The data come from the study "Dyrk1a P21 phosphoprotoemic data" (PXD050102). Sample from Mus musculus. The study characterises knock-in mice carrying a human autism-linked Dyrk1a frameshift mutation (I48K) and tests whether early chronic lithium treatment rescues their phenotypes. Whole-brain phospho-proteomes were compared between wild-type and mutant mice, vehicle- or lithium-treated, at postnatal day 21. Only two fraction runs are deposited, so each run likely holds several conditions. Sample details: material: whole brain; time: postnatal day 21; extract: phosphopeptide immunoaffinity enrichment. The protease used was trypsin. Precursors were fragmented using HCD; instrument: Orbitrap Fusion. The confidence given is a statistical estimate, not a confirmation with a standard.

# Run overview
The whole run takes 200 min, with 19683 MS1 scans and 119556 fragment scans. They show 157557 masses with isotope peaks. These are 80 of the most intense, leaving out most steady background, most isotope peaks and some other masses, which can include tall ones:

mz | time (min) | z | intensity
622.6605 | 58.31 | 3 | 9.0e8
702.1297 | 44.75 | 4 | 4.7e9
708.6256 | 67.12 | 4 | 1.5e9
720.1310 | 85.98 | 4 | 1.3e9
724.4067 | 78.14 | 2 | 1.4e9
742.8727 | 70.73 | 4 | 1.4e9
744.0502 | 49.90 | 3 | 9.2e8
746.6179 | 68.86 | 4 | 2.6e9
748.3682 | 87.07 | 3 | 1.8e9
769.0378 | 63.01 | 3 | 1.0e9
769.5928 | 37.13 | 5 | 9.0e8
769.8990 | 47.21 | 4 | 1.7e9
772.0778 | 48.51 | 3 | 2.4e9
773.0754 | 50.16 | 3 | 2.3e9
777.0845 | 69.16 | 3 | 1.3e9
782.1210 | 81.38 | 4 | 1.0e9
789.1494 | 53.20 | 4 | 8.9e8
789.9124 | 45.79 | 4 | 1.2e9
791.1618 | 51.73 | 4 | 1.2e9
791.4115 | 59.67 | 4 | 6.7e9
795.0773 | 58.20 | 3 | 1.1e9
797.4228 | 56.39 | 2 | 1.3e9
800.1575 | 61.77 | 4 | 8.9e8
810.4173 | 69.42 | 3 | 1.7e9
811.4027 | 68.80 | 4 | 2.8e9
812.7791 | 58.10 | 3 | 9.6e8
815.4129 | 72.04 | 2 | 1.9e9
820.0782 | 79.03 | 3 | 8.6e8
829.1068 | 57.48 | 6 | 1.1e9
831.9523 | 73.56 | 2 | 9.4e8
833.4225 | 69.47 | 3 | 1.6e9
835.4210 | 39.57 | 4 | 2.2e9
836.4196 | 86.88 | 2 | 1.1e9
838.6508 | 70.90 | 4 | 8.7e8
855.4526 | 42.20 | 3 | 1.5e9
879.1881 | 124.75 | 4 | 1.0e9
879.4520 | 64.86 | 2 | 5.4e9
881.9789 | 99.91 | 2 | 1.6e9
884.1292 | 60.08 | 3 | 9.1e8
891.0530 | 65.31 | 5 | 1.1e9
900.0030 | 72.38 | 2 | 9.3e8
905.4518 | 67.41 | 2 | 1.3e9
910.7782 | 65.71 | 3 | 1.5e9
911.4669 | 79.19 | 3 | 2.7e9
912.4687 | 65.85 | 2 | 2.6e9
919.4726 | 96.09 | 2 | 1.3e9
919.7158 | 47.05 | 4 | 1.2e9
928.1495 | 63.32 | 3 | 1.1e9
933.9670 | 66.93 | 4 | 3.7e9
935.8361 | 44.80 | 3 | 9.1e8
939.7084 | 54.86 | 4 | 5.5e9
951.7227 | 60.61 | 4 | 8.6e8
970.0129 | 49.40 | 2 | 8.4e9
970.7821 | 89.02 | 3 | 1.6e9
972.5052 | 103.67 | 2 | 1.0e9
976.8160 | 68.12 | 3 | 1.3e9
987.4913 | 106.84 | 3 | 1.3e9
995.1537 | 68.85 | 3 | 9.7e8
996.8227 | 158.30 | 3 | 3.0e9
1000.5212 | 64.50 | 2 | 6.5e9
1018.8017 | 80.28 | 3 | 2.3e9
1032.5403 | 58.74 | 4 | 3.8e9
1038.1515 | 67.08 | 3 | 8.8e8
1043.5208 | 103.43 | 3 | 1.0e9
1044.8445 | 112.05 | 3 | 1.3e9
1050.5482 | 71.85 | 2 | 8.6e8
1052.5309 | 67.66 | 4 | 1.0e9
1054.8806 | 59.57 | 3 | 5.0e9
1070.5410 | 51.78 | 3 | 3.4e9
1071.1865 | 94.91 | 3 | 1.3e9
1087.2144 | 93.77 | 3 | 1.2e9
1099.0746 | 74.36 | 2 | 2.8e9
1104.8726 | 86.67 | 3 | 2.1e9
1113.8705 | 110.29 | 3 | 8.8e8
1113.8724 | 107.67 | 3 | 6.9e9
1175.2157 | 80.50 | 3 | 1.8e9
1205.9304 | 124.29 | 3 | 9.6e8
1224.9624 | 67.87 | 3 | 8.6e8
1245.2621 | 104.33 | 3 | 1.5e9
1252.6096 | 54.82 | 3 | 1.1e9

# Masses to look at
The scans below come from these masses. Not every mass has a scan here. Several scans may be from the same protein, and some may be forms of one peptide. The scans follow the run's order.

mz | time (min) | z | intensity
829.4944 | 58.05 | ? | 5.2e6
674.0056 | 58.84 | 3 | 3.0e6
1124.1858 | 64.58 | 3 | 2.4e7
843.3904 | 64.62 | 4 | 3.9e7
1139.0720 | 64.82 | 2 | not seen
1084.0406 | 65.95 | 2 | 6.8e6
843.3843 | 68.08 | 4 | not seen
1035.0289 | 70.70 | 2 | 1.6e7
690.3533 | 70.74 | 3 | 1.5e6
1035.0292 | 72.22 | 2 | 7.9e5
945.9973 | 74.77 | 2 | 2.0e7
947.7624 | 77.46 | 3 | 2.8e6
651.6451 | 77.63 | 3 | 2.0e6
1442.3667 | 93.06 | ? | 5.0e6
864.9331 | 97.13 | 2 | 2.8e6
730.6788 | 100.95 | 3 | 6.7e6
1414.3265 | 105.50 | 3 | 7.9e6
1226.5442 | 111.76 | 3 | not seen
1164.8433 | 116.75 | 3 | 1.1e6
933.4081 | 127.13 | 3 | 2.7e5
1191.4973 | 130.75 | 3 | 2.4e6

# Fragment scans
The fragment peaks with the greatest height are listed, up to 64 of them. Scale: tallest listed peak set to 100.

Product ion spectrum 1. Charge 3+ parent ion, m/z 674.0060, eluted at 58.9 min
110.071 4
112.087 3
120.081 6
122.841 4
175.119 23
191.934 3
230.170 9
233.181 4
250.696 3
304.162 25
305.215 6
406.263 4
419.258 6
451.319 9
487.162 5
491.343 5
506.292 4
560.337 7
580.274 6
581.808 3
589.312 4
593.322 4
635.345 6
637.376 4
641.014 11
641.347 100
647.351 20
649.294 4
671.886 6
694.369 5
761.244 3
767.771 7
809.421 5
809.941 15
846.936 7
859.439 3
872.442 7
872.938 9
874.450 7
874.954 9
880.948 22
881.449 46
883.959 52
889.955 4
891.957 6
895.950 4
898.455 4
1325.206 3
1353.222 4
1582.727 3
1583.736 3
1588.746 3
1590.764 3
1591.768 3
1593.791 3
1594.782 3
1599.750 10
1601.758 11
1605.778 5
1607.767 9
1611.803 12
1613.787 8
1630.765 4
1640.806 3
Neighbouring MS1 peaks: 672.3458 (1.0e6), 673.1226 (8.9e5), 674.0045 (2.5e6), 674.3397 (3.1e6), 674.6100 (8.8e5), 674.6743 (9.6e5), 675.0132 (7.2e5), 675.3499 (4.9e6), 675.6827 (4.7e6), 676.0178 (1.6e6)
Assignments:
m/z 175.119: y1
m/z 304.162: y2
m/z 580.274: y4
m/z 1601.758: y10
m/z 419.258: b1
m/z 506.292: b2
m/z 593.322: b3
m/z 694.369: b4
m/z 637.376: b6++
m/z 649.294: y5-H3PO4
m/z 1583.736: y10-H2O
m/z 671.886: b7-H3PO4++
m/z 809.941: b9-H3PO4++
m/z 641.347: parent-H3PO4+++
m/z 112.087: imm R-NH3
m/z 120.081: imm F
m/z 305.215: intact tag
Proposed peptide: [+304.2071]-NSSTFK[+304.2071]S[+79.9663]FEER
Reliability: 99%
Alternatives: none found

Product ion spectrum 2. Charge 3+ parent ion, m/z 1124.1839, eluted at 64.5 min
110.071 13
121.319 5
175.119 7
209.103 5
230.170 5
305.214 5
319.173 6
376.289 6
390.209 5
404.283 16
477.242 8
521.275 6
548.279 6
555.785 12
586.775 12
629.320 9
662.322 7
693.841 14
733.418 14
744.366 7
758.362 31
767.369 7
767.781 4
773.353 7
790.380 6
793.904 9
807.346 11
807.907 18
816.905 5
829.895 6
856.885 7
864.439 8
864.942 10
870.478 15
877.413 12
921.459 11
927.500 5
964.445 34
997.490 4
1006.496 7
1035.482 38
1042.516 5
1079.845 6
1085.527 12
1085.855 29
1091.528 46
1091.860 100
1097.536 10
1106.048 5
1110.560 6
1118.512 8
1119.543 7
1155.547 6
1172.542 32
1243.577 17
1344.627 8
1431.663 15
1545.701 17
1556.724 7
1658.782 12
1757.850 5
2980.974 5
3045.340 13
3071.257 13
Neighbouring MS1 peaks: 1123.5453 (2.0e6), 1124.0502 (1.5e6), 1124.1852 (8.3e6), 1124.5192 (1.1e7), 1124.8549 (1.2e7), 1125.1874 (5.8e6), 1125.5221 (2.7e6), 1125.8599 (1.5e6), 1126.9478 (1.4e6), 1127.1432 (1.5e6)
Assignments:
m/z 175.119: y1
m/z 319.173: y3
m/z 390.209: y4
m/z 477.242: y5
m/z 548.279: y6
m/z 662.322: y7
m/z 790.380: y8
m/z 877.413: y9
m/z 964.445: y10
m/z 1035.482: y11
m/z 1172.542: y12
m/z 586.775: y12++
m/z 1243.577: y13
m/z 1344.627: y14
m/z 1431.663: y15
m/z 1545.701: y16
m/z 773.353: y16++
m/z 1658.782: y17
m/z 829.895: y17++
m/z 1757.850: y18
m/z 404.283: b1
m/z 733.418: b5
m/z 870.478: b6
m/z 927.500: b7
m/z 521.275: b9++
m/z 807.346: b13++
m/z 856.885: b14++
m/z 1110.560: b10-H3PO4
m/z 555.785: b10-H3PO4++
m/z 629.320: b11-H3PO4++
m/z 693.841: b12-H3PO4++
m/z 758.362: b13-H3PO4++
m/z 864.439: b15-H3PO4++
m/z 921.459: b16-H3PO4++
m/z 1119.543: b20-H3PO4++
m/z 376.289: a1
m/z 1091.528: parent-H3PO4+++
m/z 1118.512: parent-NH3+++
m/z 209.103: int. AH
m/z 110.071: imm H
m/z 305.214: intact tag
m/z 864.942: b15-H3PO4++ iso1
m/z 1091.860: parent-H3PO4+++ iso1
Proposed peptide: [+304.2071]-VGGTNHGGGS[+79.9663]FEEVLNSTAHASSQNASAGSR
Reliability: 99%
Alternatives: none found

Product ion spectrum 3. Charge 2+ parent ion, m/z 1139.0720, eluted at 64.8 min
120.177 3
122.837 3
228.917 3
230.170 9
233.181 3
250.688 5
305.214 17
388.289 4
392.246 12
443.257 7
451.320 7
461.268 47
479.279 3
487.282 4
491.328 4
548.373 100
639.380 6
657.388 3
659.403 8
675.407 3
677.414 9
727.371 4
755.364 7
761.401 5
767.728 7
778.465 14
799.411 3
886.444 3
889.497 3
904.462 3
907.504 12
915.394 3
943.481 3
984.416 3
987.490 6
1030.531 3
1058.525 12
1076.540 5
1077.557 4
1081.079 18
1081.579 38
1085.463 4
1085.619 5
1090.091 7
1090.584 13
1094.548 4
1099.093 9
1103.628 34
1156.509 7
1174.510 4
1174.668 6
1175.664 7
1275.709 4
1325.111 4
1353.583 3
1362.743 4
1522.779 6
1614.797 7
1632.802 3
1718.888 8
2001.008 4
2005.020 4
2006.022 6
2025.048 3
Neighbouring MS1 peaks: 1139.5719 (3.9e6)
Assignments:
m/z 451.320: y1
m/z 548.373: y2
m/z 677.414: y3
m/z 778.465: y4
m/z 907.504: y5
m/z 1103.628: y7
m/z 1174.668: y8
m/z 1275.709: y9
m/z 1362.743: y10
m/z 1522.779: y11
m/z 1718.888: y13
m/z 392.246: b1
m/z 755.364: b4
m/z 915.394: b5
m/z 1174.510: b8
m/z 659.403: y3-H2O
m/z 889.497: y5-H2O
m/z 1085.619: y7-H2O
m/z 461.268: b2-H3PO4
m/z 657.388: b4-H3PO4
m/z 984.416: b6-H2O
m/z 1085.463: b7-H2O
m/z 1076.540: b8-H3PO4
m/z 1156.509: b8-H2O
m/z 727.371: a4
m/z 1090.091: parent-H3PO4++
m/z 305.214: intact tag
m/z 1090.584: parent-H3PO4++ iso1
m/z 1175.664: y8 iso1
Proposed peptide: [+304.2071]-SS[+79.9663]PVC[+57.0215]STAPVETEPK[+304.2071]
Reliability: 99%
Alternatives: none found

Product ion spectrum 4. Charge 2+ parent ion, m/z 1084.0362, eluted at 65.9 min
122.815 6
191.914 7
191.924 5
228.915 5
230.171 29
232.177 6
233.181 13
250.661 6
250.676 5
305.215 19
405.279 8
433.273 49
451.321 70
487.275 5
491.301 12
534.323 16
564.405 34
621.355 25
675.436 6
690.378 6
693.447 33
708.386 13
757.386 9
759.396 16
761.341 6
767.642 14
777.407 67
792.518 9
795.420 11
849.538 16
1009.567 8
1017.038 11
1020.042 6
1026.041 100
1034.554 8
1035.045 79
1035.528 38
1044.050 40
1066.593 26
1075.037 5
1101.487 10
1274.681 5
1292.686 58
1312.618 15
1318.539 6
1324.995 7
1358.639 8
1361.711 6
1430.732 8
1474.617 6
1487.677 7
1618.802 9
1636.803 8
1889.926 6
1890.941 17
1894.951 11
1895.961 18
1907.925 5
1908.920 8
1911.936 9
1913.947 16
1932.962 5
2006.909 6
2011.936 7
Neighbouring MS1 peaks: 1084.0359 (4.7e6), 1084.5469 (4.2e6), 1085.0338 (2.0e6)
Assignments:
m/z 451.321: y1
m/z 564.405: y2
m/z 693.447: y3
m/z 792.518: y4
m/z 849.538: y5
m/z 1009.567: y6
m/z 1066.593: y7
m/z 1292.686: y9
m/z 433.273: b1
m/z 534.323: b2
m/z 621.355: b3
m/z 708.386: b4
m/z 1101.487: b7
m/z 1318.539: b9
m/z 1474.617: b11
m/z 675.436: y3-H2O
m/z 1274.681: y9-H2O
m/z 1361.711: y10-H3PO4
m/z 690.378: b4-H2O
m/z 777.407: b5-H3PO4
m/z 405.279: a1
m/z 1035.045: parent-H3PO4++
m/z 1075.037: parent-H2O++
m/z 305.215: intact tag
Proposed peptide: [+304.2071]-QTSSS[+79.9663]PEGC[+57.0215]GVEIK[+304.2071]
Reliability: 99%
Alternatives: none found

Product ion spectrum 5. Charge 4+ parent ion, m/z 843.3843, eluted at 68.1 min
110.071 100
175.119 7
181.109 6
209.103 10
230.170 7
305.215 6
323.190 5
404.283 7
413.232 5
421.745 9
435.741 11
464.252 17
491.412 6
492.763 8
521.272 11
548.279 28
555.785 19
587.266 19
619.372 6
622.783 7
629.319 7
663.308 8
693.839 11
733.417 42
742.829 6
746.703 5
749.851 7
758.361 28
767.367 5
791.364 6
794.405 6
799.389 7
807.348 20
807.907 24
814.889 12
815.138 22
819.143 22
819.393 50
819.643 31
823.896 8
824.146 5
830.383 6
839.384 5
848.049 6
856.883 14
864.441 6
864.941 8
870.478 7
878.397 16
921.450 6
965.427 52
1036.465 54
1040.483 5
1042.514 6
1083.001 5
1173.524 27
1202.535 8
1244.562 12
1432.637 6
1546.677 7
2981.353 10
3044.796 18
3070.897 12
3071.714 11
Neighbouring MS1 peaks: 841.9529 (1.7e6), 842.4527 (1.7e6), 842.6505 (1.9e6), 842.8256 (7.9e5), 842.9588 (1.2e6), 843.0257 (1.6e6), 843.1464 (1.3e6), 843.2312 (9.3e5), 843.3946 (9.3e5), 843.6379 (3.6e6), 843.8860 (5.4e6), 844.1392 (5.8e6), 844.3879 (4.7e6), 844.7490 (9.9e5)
Same neutral mass as scan 2, in a different charge state, but 4 min later. Recurring here: that scan's b1, b5, b6, b9++, b13++, b14++, y1 and y6.
Assignments:
m/z 175.119: y1
m/z 548.279: y6
m/z 404.283: b1
m/z 619.372: b4
m/z 733.417: b5
m/z 870.478: b6
m/z 435.741: b6++
m/z 464.252: b7++
m/z 492.763: b8++
m/z 521.272: b9++
m/z 742.829: b12++
m/z 807.348: b13++
m/z 856.883: b14++
m/z 2981.353: b27
m/z 555.785: b10-H3PO4++
m/z 629.319: b11-H3PO4++
m/z 693.839: b12-H3PO4++
m/z 758.361: b13-H3PO4++
m/z 864.441: b15-H3PO4++
m/z 1546.677: b29-NH3++
m/z 181.109: int. AH-CO
m/z 209.103: int. AH
m/z 110.071: imm H
m/z 305.215: intact tag
m/z 864.941: b15-H3PO4++ iso1
Proposed peptide: [+304.2071]-VGGTNHGGGS[+79.9663]FEEVLNSTAHASSQNASAGSR
Reliability: 90%
Alternatives: none found

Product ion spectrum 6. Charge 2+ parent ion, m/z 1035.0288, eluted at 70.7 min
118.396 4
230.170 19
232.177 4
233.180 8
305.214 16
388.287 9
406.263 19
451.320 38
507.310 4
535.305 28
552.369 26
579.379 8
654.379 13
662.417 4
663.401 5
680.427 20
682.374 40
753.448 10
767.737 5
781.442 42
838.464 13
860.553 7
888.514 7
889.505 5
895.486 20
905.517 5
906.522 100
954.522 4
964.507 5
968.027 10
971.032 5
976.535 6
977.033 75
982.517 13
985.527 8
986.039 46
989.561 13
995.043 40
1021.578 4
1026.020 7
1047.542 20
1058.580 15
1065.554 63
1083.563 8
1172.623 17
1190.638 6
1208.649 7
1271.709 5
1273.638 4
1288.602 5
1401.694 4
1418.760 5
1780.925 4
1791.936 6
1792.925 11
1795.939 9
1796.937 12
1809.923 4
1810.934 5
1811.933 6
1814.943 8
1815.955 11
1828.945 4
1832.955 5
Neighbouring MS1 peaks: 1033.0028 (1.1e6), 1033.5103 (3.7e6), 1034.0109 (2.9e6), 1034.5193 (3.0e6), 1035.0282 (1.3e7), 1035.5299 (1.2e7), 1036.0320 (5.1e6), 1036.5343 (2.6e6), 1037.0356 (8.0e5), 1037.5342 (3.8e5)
Assignments:
m/z 451.320: y1
m/z 552.369: y2
m/z 680.427: y3
m/z 906.522: y5
m/z 1288.602: y9
m/z 406.263: b1
m/z 535.305: b2
m/z 682.374: b3
m/z 781.442: b4
m/z 838.464: b5
m/z 895.486: b6
m/z 982.517: b7
m/z 662.417: y3-H2O
m/z 663.401: y3-NH3
m/z 888.514: y5-H2O
m/z 989.561: y6-H3PO4
m/z 1190.638: y9-H3PO4
m/z 964.507: b7-H2O
m/z 1065.554: b8-H3PO4
m/z 507.310: a2
m/z 654.379: a3
m/z 753.448: a4
m/z 954.522: a7
m/z 986.039: parent-H3PO4++
m/z 1026.020: parent-H2O++
m/z 305.214: intact tag
Proposed peptide: [+304.2071]-TEFVGGST[+79.9663]PEQTK[+304.2071]
Reliability: 99%
Alternatives: none found

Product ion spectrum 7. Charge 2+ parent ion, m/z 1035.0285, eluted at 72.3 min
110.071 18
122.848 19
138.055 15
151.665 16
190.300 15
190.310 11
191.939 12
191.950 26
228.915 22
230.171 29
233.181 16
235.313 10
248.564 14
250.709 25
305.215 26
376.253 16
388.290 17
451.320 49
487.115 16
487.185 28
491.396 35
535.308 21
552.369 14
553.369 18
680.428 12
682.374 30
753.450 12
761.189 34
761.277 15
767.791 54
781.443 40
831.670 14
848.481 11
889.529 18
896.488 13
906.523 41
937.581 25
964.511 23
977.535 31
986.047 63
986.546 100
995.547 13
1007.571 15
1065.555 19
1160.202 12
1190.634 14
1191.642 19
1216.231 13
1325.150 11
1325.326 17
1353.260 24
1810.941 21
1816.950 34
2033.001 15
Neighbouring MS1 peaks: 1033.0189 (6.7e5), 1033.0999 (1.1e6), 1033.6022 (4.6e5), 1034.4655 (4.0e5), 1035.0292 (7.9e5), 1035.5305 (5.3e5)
The same precursor as scan 6, but 2 min later. A modification may sit on another residue here, which would move the fragments between the two sites. Shared peaks include scan 6's b2, b3, b4, y1, y2, y3 and y5.
Assignments:
m/z 451.320: y1
m/z 552.369: y2
m/z 680.428: y3
m/z 906.523: y5
m/z 1007.571: y6
m/z 535.308: b2
m/z 682.374: b3
m/z 781.443: b4
m/z 1190.634: y9-H3PO4
m/z 964.511: b7-H3PO4
m/z 1065.555: b8-H3PO4
m/z 753.450: a4
m/z 986.047: parent-H3PO4++
m/z 305.215: intact tag
m/z 986.546: parent-H3PO4++ iso1
m/z 1191.642: y9-H3PO4 iso1
Proposed peptide: [+304.2071]-TEFVGGS[+79.9663]TPEQTK[+304.2071]
Reliability: 95%
Alternatives: none found

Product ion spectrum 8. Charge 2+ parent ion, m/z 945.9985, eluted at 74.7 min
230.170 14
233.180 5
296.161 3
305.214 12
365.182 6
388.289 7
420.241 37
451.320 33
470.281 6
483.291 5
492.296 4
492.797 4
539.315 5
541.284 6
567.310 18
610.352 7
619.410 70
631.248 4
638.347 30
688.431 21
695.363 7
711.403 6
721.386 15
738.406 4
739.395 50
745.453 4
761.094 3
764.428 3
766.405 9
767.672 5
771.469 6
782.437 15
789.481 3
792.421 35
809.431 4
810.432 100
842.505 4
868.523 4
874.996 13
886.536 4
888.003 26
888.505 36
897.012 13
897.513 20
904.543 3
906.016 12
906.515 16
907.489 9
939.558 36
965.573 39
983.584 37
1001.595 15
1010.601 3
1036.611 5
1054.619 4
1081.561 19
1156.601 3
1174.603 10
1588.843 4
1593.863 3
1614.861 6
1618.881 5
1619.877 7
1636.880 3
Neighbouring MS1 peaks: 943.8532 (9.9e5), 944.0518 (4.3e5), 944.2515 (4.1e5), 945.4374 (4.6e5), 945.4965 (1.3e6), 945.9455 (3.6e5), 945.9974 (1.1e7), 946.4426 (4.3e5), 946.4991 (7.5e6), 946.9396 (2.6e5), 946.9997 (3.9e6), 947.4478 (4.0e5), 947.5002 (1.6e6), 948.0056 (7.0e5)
Assignments:
m/z 451.320: y1
m/z 619.410: y3
m/z 1081.561: y7
m/z 541.284: y7++
m/z 420.241: b1
m/z 567.310: b2
m/z 638.347: b3
m/z 739.395: b4
m/z 810.432: b5
m/z 907.489: b6
m/z 688.431: y4-H3PO4
m/z 789.481: y5-H3PO4
m/z 886.536: y6-H3PO4
m/z 983.584: y7-H3PO4
m/z 492.296: y7-H3PO4++
m/z 1054.619: y8-H3PO4
m/z 721.386: b4-H2O
m/z 792.421: b5-H2O
m/z 1174.603: b9-H3PO4
m/z 539.315: a2
m/z 610.352: a3
m/z 711.403: a4
m/z 782.437: a5
m/z 897.012: parent-H3PO4++
m/z 296.161: int. PPT
m/z 631.248: int. PPTS[+79.9663]PA
m/z 305.214: intact tag
m/z 492.797: y7-H3PO4++ iso1
m/z 897.513: parent-H3PO4++ iso1
Proposed peptide: [+304.2071]-DFATAPPTS[+79.9663]PAK[+304.2071]
Reliability: 98%
Alternatives: none found

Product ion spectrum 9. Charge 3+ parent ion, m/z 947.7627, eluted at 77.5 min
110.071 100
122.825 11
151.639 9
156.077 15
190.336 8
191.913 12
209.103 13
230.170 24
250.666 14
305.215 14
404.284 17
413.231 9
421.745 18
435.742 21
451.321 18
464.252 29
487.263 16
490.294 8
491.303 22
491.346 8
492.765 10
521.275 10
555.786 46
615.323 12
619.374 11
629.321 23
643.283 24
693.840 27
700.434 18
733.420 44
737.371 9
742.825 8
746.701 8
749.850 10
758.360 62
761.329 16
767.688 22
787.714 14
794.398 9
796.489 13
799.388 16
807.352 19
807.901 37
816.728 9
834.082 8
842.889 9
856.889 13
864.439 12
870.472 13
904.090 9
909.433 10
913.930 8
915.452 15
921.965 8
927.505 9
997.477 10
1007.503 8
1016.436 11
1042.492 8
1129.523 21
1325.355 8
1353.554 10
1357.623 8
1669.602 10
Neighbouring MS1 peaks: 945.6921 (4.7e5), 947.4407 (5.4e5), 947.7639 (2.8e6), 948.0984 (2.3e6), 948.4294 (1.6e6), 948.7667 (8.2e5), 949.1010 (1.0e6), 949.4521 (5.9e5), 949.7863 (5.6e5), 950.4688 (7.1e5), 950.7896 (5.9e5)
Compared with scan 5, the neutral mass is about 529.24 Da lighter. Shared peaks include that scan's b6, b6++, b7++, b8++, b9++, b12++, b13++ and b14++.
Assignments:
m/z 643.283: y6
m/z 1016.436: y10
m/z 1129.523: y11
m/z 1357.623: y13
m/z 404.284: b1
m/z 619.374: b4
m/z 733.420: b5
m/z 870.472: b6
m/z 435.742: b6++
m/z 927.505: b7
m/z 464.252: b7++
m/z 492.765: b8++
m/z 521.275: b9++
m/z 742.825: b12++
m/z 807.352: b13++
m/z 856.889: b14++
m/z 555.786: b10-H3PO4++
m/z 629.321: b11-H3PO4++
m/z 693.840: b12-H3PO4++
m/z 758.360: b13-H3PO4++
m/z 807.901: b14-H3PO4++
m/z 864.439: b15-H3PO4++
m/z 209.103: int. AH
m/z 110.071: imm H
m/z 305.215: intact tag
Proposed peptide: [+304.2071]-VGGTNHGGGS[+79.9663]FEEVLNSTAHASSQN
Reliability: 99%
Alternatives: none found

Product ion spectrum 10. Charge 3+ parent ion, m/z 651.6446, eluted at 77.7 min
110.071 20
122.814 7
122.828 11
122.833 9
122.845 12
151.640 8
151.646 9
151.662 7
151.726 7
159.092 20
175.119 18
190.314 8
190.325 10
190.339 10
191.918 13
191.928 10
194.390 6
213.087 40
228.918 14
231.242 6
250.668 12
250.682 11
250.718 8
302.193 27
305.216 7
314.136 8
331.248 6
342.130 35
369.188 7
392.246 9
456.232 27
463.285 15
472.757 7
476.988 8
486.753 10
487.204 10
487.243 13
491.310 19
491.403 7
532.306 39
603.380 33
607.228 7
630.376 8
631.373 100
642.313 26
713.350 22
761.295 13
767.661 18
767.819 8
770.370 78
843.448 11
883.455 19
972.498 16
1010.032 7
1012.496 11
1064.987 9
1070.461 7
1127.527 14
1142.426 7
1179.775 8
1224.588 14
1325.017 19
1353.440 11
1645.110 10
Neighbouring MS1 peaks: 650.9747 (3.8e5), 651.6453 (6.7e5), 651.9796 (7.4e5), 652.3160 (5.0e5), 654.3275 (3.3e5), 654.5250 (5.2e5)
Assignments:
m/z 175.119: y1
m/z 456.232: y4
m/z 642.313: y5
m/z 713.350: y6
m/z 770.370: y7
m/z 883.455: y8
m/z 1012.496: y9
m/z 1127.527: y10
m/z 1224.588: y11
m/z 392.246: b1
m/z 463.285: b2
m/z 532.306: b3-H3PO4
m/z 631.373: b4-H3PO4
m/z 843.448: b6-H3PO4
m/z 972.498: b7-H3PO4
m/z 213.087: int. PD
m/z 342.130: int. PDE
m/z 110.071: imm H
m/z 159.092: imm W
m/z 305.216: intact tag
Proposed peptide: [+304.2071]-SAS[+79.9663]VPDELGAWGHSR
Reliability: 99%
Alternatives: none found

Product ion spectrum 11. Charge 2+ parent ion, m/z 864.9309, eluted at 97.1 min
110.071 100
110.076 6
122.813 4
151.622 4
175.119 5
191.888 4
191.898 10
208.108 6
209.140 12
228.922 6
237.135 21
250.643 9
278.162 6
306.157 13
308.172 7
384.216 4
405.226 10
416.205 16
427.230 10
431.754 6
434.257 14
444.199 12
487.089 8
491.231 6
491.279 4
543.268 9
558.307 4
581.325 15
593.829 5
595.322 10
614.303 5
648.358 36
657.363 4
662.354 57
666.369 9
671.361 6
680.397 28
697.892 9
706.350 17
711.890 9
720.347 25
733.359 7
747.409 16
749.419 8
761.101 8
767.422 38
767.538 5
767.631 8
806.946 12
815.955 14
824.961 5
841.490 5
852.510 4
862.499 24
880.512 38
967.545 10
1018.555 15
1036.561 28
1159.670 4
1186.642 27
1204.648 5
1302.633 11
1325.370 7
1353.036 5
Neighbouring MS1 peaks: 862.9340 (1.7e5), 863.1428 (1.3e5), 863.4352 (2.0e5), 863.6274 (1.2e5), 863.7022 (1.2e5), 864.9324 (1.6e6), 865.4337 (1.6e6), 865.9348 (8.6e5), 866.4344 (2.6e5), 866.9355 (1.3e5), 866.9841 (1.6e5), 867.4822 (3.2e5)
Assignments:
m/z 427.230: y4
m/z 595.322: y6
m/z 434.257: b1
m/z 581.325: b2
m/z 680.397: b3
m/z 767.422: b4
m/z 880.512: b5
m/z 967.545: b6
m/z 1302.633: b9
m/z 720.347: b10++
m/z 749.419: b4-H2O
m/z 862.499: b5-H2O
m/z 1036.561: b7-H3PO4
m/z 1204.648: b9-H3PO4
m/z 671.361: b10-H3PO4++
m/z 209.140: int. HV-CO
m/z 237.135: int. HV
m/z 306.157: int. PAH
m/z 308.172: int. AHV
m/z 405.226: int. PAHV
m/z 110.071: imm H
Proposed peptide: [+304.2071]-EFVSISS[+79.9663]PAHVAT
Reliability: 98%
Alternatives: none found

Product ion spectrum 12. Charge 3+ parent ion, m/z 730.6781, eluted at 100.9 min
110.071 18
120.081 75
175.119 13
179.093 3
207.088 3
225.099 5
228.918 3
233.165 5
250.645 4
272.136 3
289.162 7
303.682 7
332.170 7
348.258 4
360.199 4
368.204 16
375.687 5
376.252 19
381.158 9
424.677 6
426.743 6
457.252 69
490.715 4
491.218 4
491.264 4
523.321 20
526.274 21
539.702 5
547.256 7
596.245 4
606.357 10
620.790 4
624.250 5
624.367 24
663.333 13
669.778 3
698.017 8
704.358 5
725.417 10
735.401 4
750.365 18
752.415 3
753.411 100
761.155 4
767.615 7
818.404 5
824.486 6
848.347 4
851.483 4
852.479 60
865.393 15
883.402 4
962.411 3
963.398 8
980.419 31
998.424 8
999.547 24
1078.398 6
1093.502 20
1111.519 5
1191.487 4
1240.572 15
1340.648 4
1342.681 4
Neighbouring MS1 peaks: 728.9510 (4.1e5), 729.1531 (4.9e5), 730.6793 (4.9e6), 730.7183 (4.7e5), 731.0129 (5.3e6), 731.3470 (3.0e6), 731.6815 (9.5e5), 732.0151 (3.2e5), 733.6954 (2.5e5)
Assignments:
m/z 175.119: y1
m/z 289.162: y2
m/z 360.199: y3
m/z 457.252: y4
m/z 624.250: y5
m/z 381.158: y6++
m/z 848.347: y7
m/z 424.677: y7++
m/z 1078.398: y9
m/z 539.702: y9++
m/z 1191.487: y10
m/z 596.245: y10++
m/z 669.778: y11++
m/z 376.252: b1
m/z 523.321: b2
m/z 624.367: b3
m/z 753.411: b4
m/z 852.479: b5
m/z 999.547: b6
m/z 1342.681: b9
m/z 272.136: y2-NH3
m/z 526.274: y5-H3PO4
m/z 663.333: y6-H3PO4
m/z 332.170: y6-H3PO4++
m/z 750.365: y7-H3PO4
m/z 375.687: y7-H3PO4++
m/z 865.393: y8-H3PO4
m/z 980.419: y9-H3PO4
m/z 490.715: y9-H3PO4++
m/z 1093.502: y10-H3PO4
m/z 547.256: y10-H3PO4++
m/z 1240.572: y11-H3PO4
m/z 620.790: y11-H3PO4++
m/z 606.357: b3-H2O
m/z 735.401: b4-H2O
m/z 818.404: b12-H3PO4++
m/z 348.258: a1
m/z 725.417: a4
m/z 824.486: a5
m/z 698.017: parent-H3PO4+++
m/z 207.088: int. SH-H2O
m/z 225.099: int. SH
m/z 491.218: int. FLDD
m/z 110.071: imm H
m/z 120.081: imm F
Proposed peptide: [+304.2071]-AFTEVFLDDSHS[+79.9663]PANR
Reliability: 99%
Alternatives: none found

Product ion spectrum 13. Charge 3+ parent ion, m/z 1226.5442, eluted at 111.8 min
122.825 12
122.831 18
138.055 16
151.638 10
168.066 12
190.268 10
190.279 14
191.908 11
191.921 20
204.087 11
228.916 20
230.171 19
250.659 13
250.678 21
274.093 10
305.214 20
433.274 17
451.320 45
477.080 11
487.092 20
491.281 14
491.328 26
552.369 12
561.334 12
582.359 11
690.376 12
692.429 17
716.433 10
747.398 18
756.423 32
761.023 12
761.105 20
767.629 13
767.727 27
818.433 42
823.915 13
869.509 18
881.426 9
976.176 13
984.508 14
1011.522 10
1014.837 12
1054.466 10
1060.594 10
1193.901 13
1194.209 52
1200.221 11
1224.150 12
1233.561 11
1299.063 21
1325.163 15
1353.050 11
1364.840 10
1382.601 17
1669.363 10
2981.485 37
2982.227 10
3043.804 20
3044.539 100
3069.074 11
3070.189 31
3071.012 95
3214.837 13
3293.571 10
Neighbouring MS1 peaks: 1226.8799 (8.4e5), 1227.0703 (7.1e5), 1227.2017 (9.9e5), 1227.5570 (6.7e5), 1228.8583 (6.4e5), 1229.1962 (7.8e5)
Assignments:
m/z 451.320: y1
m/z 582.359: y2
m/z 1060.594: y6
m/z 823.915: y11++
m/z 881.426: y12++
m/z 433.274: b1
m/z 561.334: b3
m/z 690.376: b4
m/z 747.398: b5
m/z 818.433: b6
m/z 984.508: b8-H3PO4
m/z 305.214: intact tag
Proposed peptide: [+304.2071]-QGAEGAPS[+79.9663]PNYDDDDDERADDSLFMMK[+304.2071]
Reliability: 80%
Alternatives: [+304.2071]-QGAEGAPSPNY[+79.9663]DDDDDERADDSLFMMK[+304.2071] 10%
The site of the modification is ambiguous.

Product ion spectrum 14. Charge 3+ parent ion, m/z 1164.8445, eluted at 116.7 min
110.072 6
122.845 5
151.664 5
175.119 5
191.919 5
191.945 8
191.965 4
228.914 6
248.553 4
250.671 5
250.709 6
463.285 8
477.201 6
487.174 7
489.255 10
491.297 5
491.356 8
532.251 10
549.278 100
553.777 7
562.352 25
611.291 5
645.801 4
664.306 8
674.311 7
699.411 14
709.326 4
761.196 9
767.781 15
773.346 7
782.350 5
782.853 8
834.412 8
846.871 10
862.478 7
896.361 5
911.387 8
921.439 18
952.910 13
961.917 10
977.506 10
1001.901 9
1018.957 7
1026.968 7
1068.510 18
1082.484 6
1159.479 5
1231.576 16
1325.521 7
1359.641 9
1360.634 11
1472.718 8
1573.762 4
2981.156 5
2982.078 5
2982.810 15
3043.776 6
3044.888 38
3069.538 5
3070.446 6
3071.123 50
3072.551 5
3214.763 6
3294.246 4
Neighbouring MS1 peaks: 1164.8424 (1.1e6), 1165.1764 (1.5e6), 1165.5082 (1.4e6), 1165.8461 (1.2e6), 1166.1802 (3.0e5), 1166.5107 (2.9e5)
Assignments:
m/z 175.119: y1
m/z 549.278: y4
m/z 664.306: y5
m/z 834.412: y7
m/z 921.439: y8
m/z 1068.510: y9
m/z 1231.576: y10
m/z 1359.641: y11
m/z 1472.718: y12
m/z 1573.762: y13
m/z 463.285: b2
m/z 562.352: b3
m/z 699.411: b4
m/z 862.478: b5
m/z 977.506: b6
m/z 489.255: b6++
m/z 553.777: b7++
m/z 611.291: b8++
m/z 532.251: y4-NH3
m/z 645.801: b9-H3PO4++
m/z 674.311: b10-H3PO4++
m/z 782.350: b12-H3PO4++
m/z 846.871: b13-H3PO4++
m/z 911.387: b14-H3PO4++
m/z 961.917: b15-H3PO4++
m/z 1001.901: b15-H2O++
m/z 1082.484: b17-H3PO4++
m/z 110.072: imm H
m/z 782.853: b12-H3PO4++ iso1
m/z 1360.634: y11 iso1
Proposed peptide: [+304.2071]-SAVHYDEDS[+79.9663]GSEEETLQYFSAVDPNYR
Reliability: 99%
Alternatives: none found

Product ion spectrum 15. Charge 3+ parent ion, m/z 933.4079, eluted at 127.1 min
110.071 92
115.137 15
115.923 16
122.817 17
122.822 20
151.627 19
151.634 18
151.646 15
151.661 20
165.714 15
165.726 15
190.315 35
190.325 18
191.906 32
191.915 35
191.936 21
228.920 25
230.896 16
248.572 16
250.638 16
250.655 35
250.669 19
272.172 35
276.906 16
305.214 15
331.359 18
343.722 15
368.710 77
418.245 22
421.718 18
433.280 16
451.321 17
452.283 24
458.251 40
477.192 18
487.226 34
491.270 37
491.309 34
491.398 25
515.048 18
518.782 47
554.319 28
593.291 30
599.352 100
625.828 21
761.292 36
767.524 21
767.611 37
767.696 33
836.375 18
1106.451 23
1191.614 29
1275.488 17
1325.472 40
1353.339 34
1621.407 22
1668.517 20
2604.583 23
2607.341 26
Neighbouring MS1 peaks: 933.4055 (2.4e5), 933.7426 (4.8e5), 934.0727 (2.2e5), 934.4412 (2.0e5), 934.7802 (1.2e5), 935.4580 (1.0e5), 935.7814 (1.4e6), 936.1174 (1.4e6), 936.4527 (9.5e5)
Assignments:
m/z 272.172: y2
m/z 458.251: y3
m/z 452.283: b1
m/z 599.352: b2
m/z 368.710: b3++
m/z 418.245: b4++
m/z 518.782: b7++
m/z 625.828: b9++
m/z 1106.451: y9-H3PO4
m/z 110.071: imm H
m/z 305.214: intact tag
Proposed peptide: [+304.2071]-FFHVSGGVDGDTASS[+79.9663]DDFDWPR
Reliability: 55%
Alternatives: [+304.2071]-FFHVSGGVDGDTAS[+79.9663]SDDFDWPR 30%
The site of the modification is ambiguous.

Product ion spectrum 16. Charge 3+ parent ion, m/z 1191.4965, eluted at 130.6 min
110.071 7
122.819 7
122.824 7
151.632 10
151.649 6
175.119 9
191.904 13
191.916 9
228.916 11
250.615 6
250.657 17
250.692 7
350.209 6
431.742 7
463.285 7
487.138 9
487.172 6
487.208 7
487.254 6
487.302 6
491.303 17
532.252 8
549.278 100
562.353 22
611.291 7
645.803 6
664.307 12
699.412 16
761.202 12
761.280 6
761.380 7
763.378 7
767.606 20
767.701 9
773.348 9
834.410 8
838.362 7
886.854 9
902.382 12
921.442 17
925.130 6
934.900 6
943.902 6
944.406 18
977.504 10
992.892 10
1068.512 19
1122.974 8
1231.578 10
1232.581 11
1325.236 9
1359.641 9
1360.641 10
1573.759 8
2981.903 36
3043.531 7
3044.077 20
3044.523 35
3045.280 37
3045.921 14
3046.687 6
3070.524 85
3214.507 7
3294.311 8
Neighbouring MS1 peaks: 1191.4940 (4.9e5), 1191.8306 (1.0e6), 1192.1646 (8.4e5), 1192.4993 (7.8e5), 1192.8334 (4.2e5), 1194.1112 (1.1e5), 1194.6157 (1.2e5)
Compared with scan 14, the neutral mass is about 79.96 Da heavier. Shared peaks include scan 14's y4, y5, y7, y8, y9, y10, y11 and y13.
Assignments:
m/z 175.119: y1
m/z 549.278: y4
m/z 664.307: y5
m/z 763.378: y6
m/z 834.410: y7
m/z 921.442: y8
m/z 1068.512: y9
m/z 1231.578: y10
m/z 1359.641: y11
m/z 1573.759: y13
m/z 463.285: b2
m/z 562.353: b3
m/z 699.412: b4
m/z 350.209: b4++
m/z 431.742: b5++
m/z 977.504: b6
m/z 611.291: b8++
m/z 532.252: y4-NH3
m/z 645.803: b9-H3PO4++
m/z 886.854: b13-H3PO4++
m/z 110.071: imm H
m/z 1232.581: y10 iso1
m/z 1360.641: y11 iso1
Proposed peptide: [+304.2071]-SAVHYDEDS[+79.9663]GS[+79.9663]EEETLQYFSAVDPNYR
Reliability: 99%
Alternatives: none found

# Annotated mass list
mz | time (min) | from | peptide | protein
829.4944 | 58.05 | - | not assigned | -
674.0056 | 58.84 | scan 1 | [+304.2071]-NSSTFK[+304.2071]S[+79.9663]FEER | Tpd52l1
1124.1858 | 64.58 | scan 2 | [+304.2071]-VGGTNHGGGS[+79.9663]FEEVLNSTAHASSQNASAGSR | Tpd52l1
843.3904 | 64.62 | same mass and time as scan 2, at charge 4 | [+304.2071]-VGGTNHGGGS[+79.9663]FEEVLNSTAHASSQNASAGSR | Tpd52l1
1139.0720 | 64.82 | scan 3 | [+304.2071]-SS[+79.9663]PVC[+57.0215]STAPVETEPK[+304.2071] | Atg2b
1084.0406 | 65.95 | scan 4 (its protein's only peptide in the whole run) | [+304.2071]-QTSSS[+79.9663]PEGC[+57.0215]GVEIK[+304.2071] | Ercc4 (rests on one peptide)
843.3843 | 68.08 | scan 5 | [+304.2071]-VGGTNHGGGS[+79.9663]FEEVLNSTAHASSQNASAGSR | Tpd52l1
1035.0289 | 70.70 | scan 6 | [+304.2071]-TEFVGGST[+79.9663]PEQTK[+304.2071] | Atg2b
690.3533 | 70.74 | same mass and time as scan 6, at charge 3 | [+304.2071]-TEFVGGST[+79.9663]PEQTK[+304.2071] | Atg2b
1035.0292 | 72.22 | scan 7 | [+304.2071]-TEFVGGS[+79.9663]TPEQTK[+304.2071] | Atg2b
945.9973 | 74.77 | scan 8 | [+304.2071]-DFATAPPTS[+79.9663]PAK[+304.2071] | Atg2b
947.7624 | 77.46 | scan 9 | [+304.2071]-VGGTNHGGGS[+79.9663]FEEVLNSTAHASSQN | Tpd52l1
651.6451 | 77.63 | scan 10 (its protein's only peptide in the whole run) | [+304.2071]-SAS[+79.9663]VPDELGAWGHSR | Eeig2 (rests on one peptide)
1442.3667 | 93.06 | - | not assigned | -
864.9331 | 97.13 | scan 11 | [+304.2071]-EFVSISS[+79.9663]PAHVAT | Cbl
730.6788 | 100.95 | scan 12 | [+304.2071]-AFTEVFLDDSHS[+79.9663]PANR | Atg2b
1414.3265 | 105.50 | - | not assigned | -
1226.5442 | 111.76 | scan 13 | [+304.2071]-QGAEGAPS[+79.9663]PNYDDDDDERADDSLFMMK[+304.2071] (site uncertain) | Cbl
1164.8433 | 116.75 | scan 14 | [+304.2071]-SAVHYDEDS[+79.9663]GSEEETLQYFSAVDPNYR | Atg2b
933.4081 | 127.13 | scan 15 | [+304.2071]-FFHVSGGVDGDTASS[+79.9663]DDFDWPR (site uncertain) | Atg2b
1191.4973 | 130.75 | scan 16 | [+304.2071]-SAVHYDEDS[+79.9663]GS[+79.9663]EEETLQYFSAVDPNYR | Atg2b

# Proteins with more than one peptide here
- Scans 1, 2, 5 and 9: 3 peptides of Tumor protein D53 (Tpd52l1, O54818). These scans cover residues 143-153 and 165-195 of its 204 residues.
- Scans 3, 6, 7, 8, 12, 14, 15 and 16: 6 peptides of Autophagy-related protein 2 homolog B (Atg2b, Q80XK6). These scans cover residues 239-253, 723-738, 790-802, 825-846, 1007-1033 and 1563-1574 of its 2075 residues.
- Scans 11 and 13: 2 peptides of E3 ubiquitin-protein ligase CBL (Cbl, P22682). These scans cover residues 443-469 and 901-913 of its 913 residues.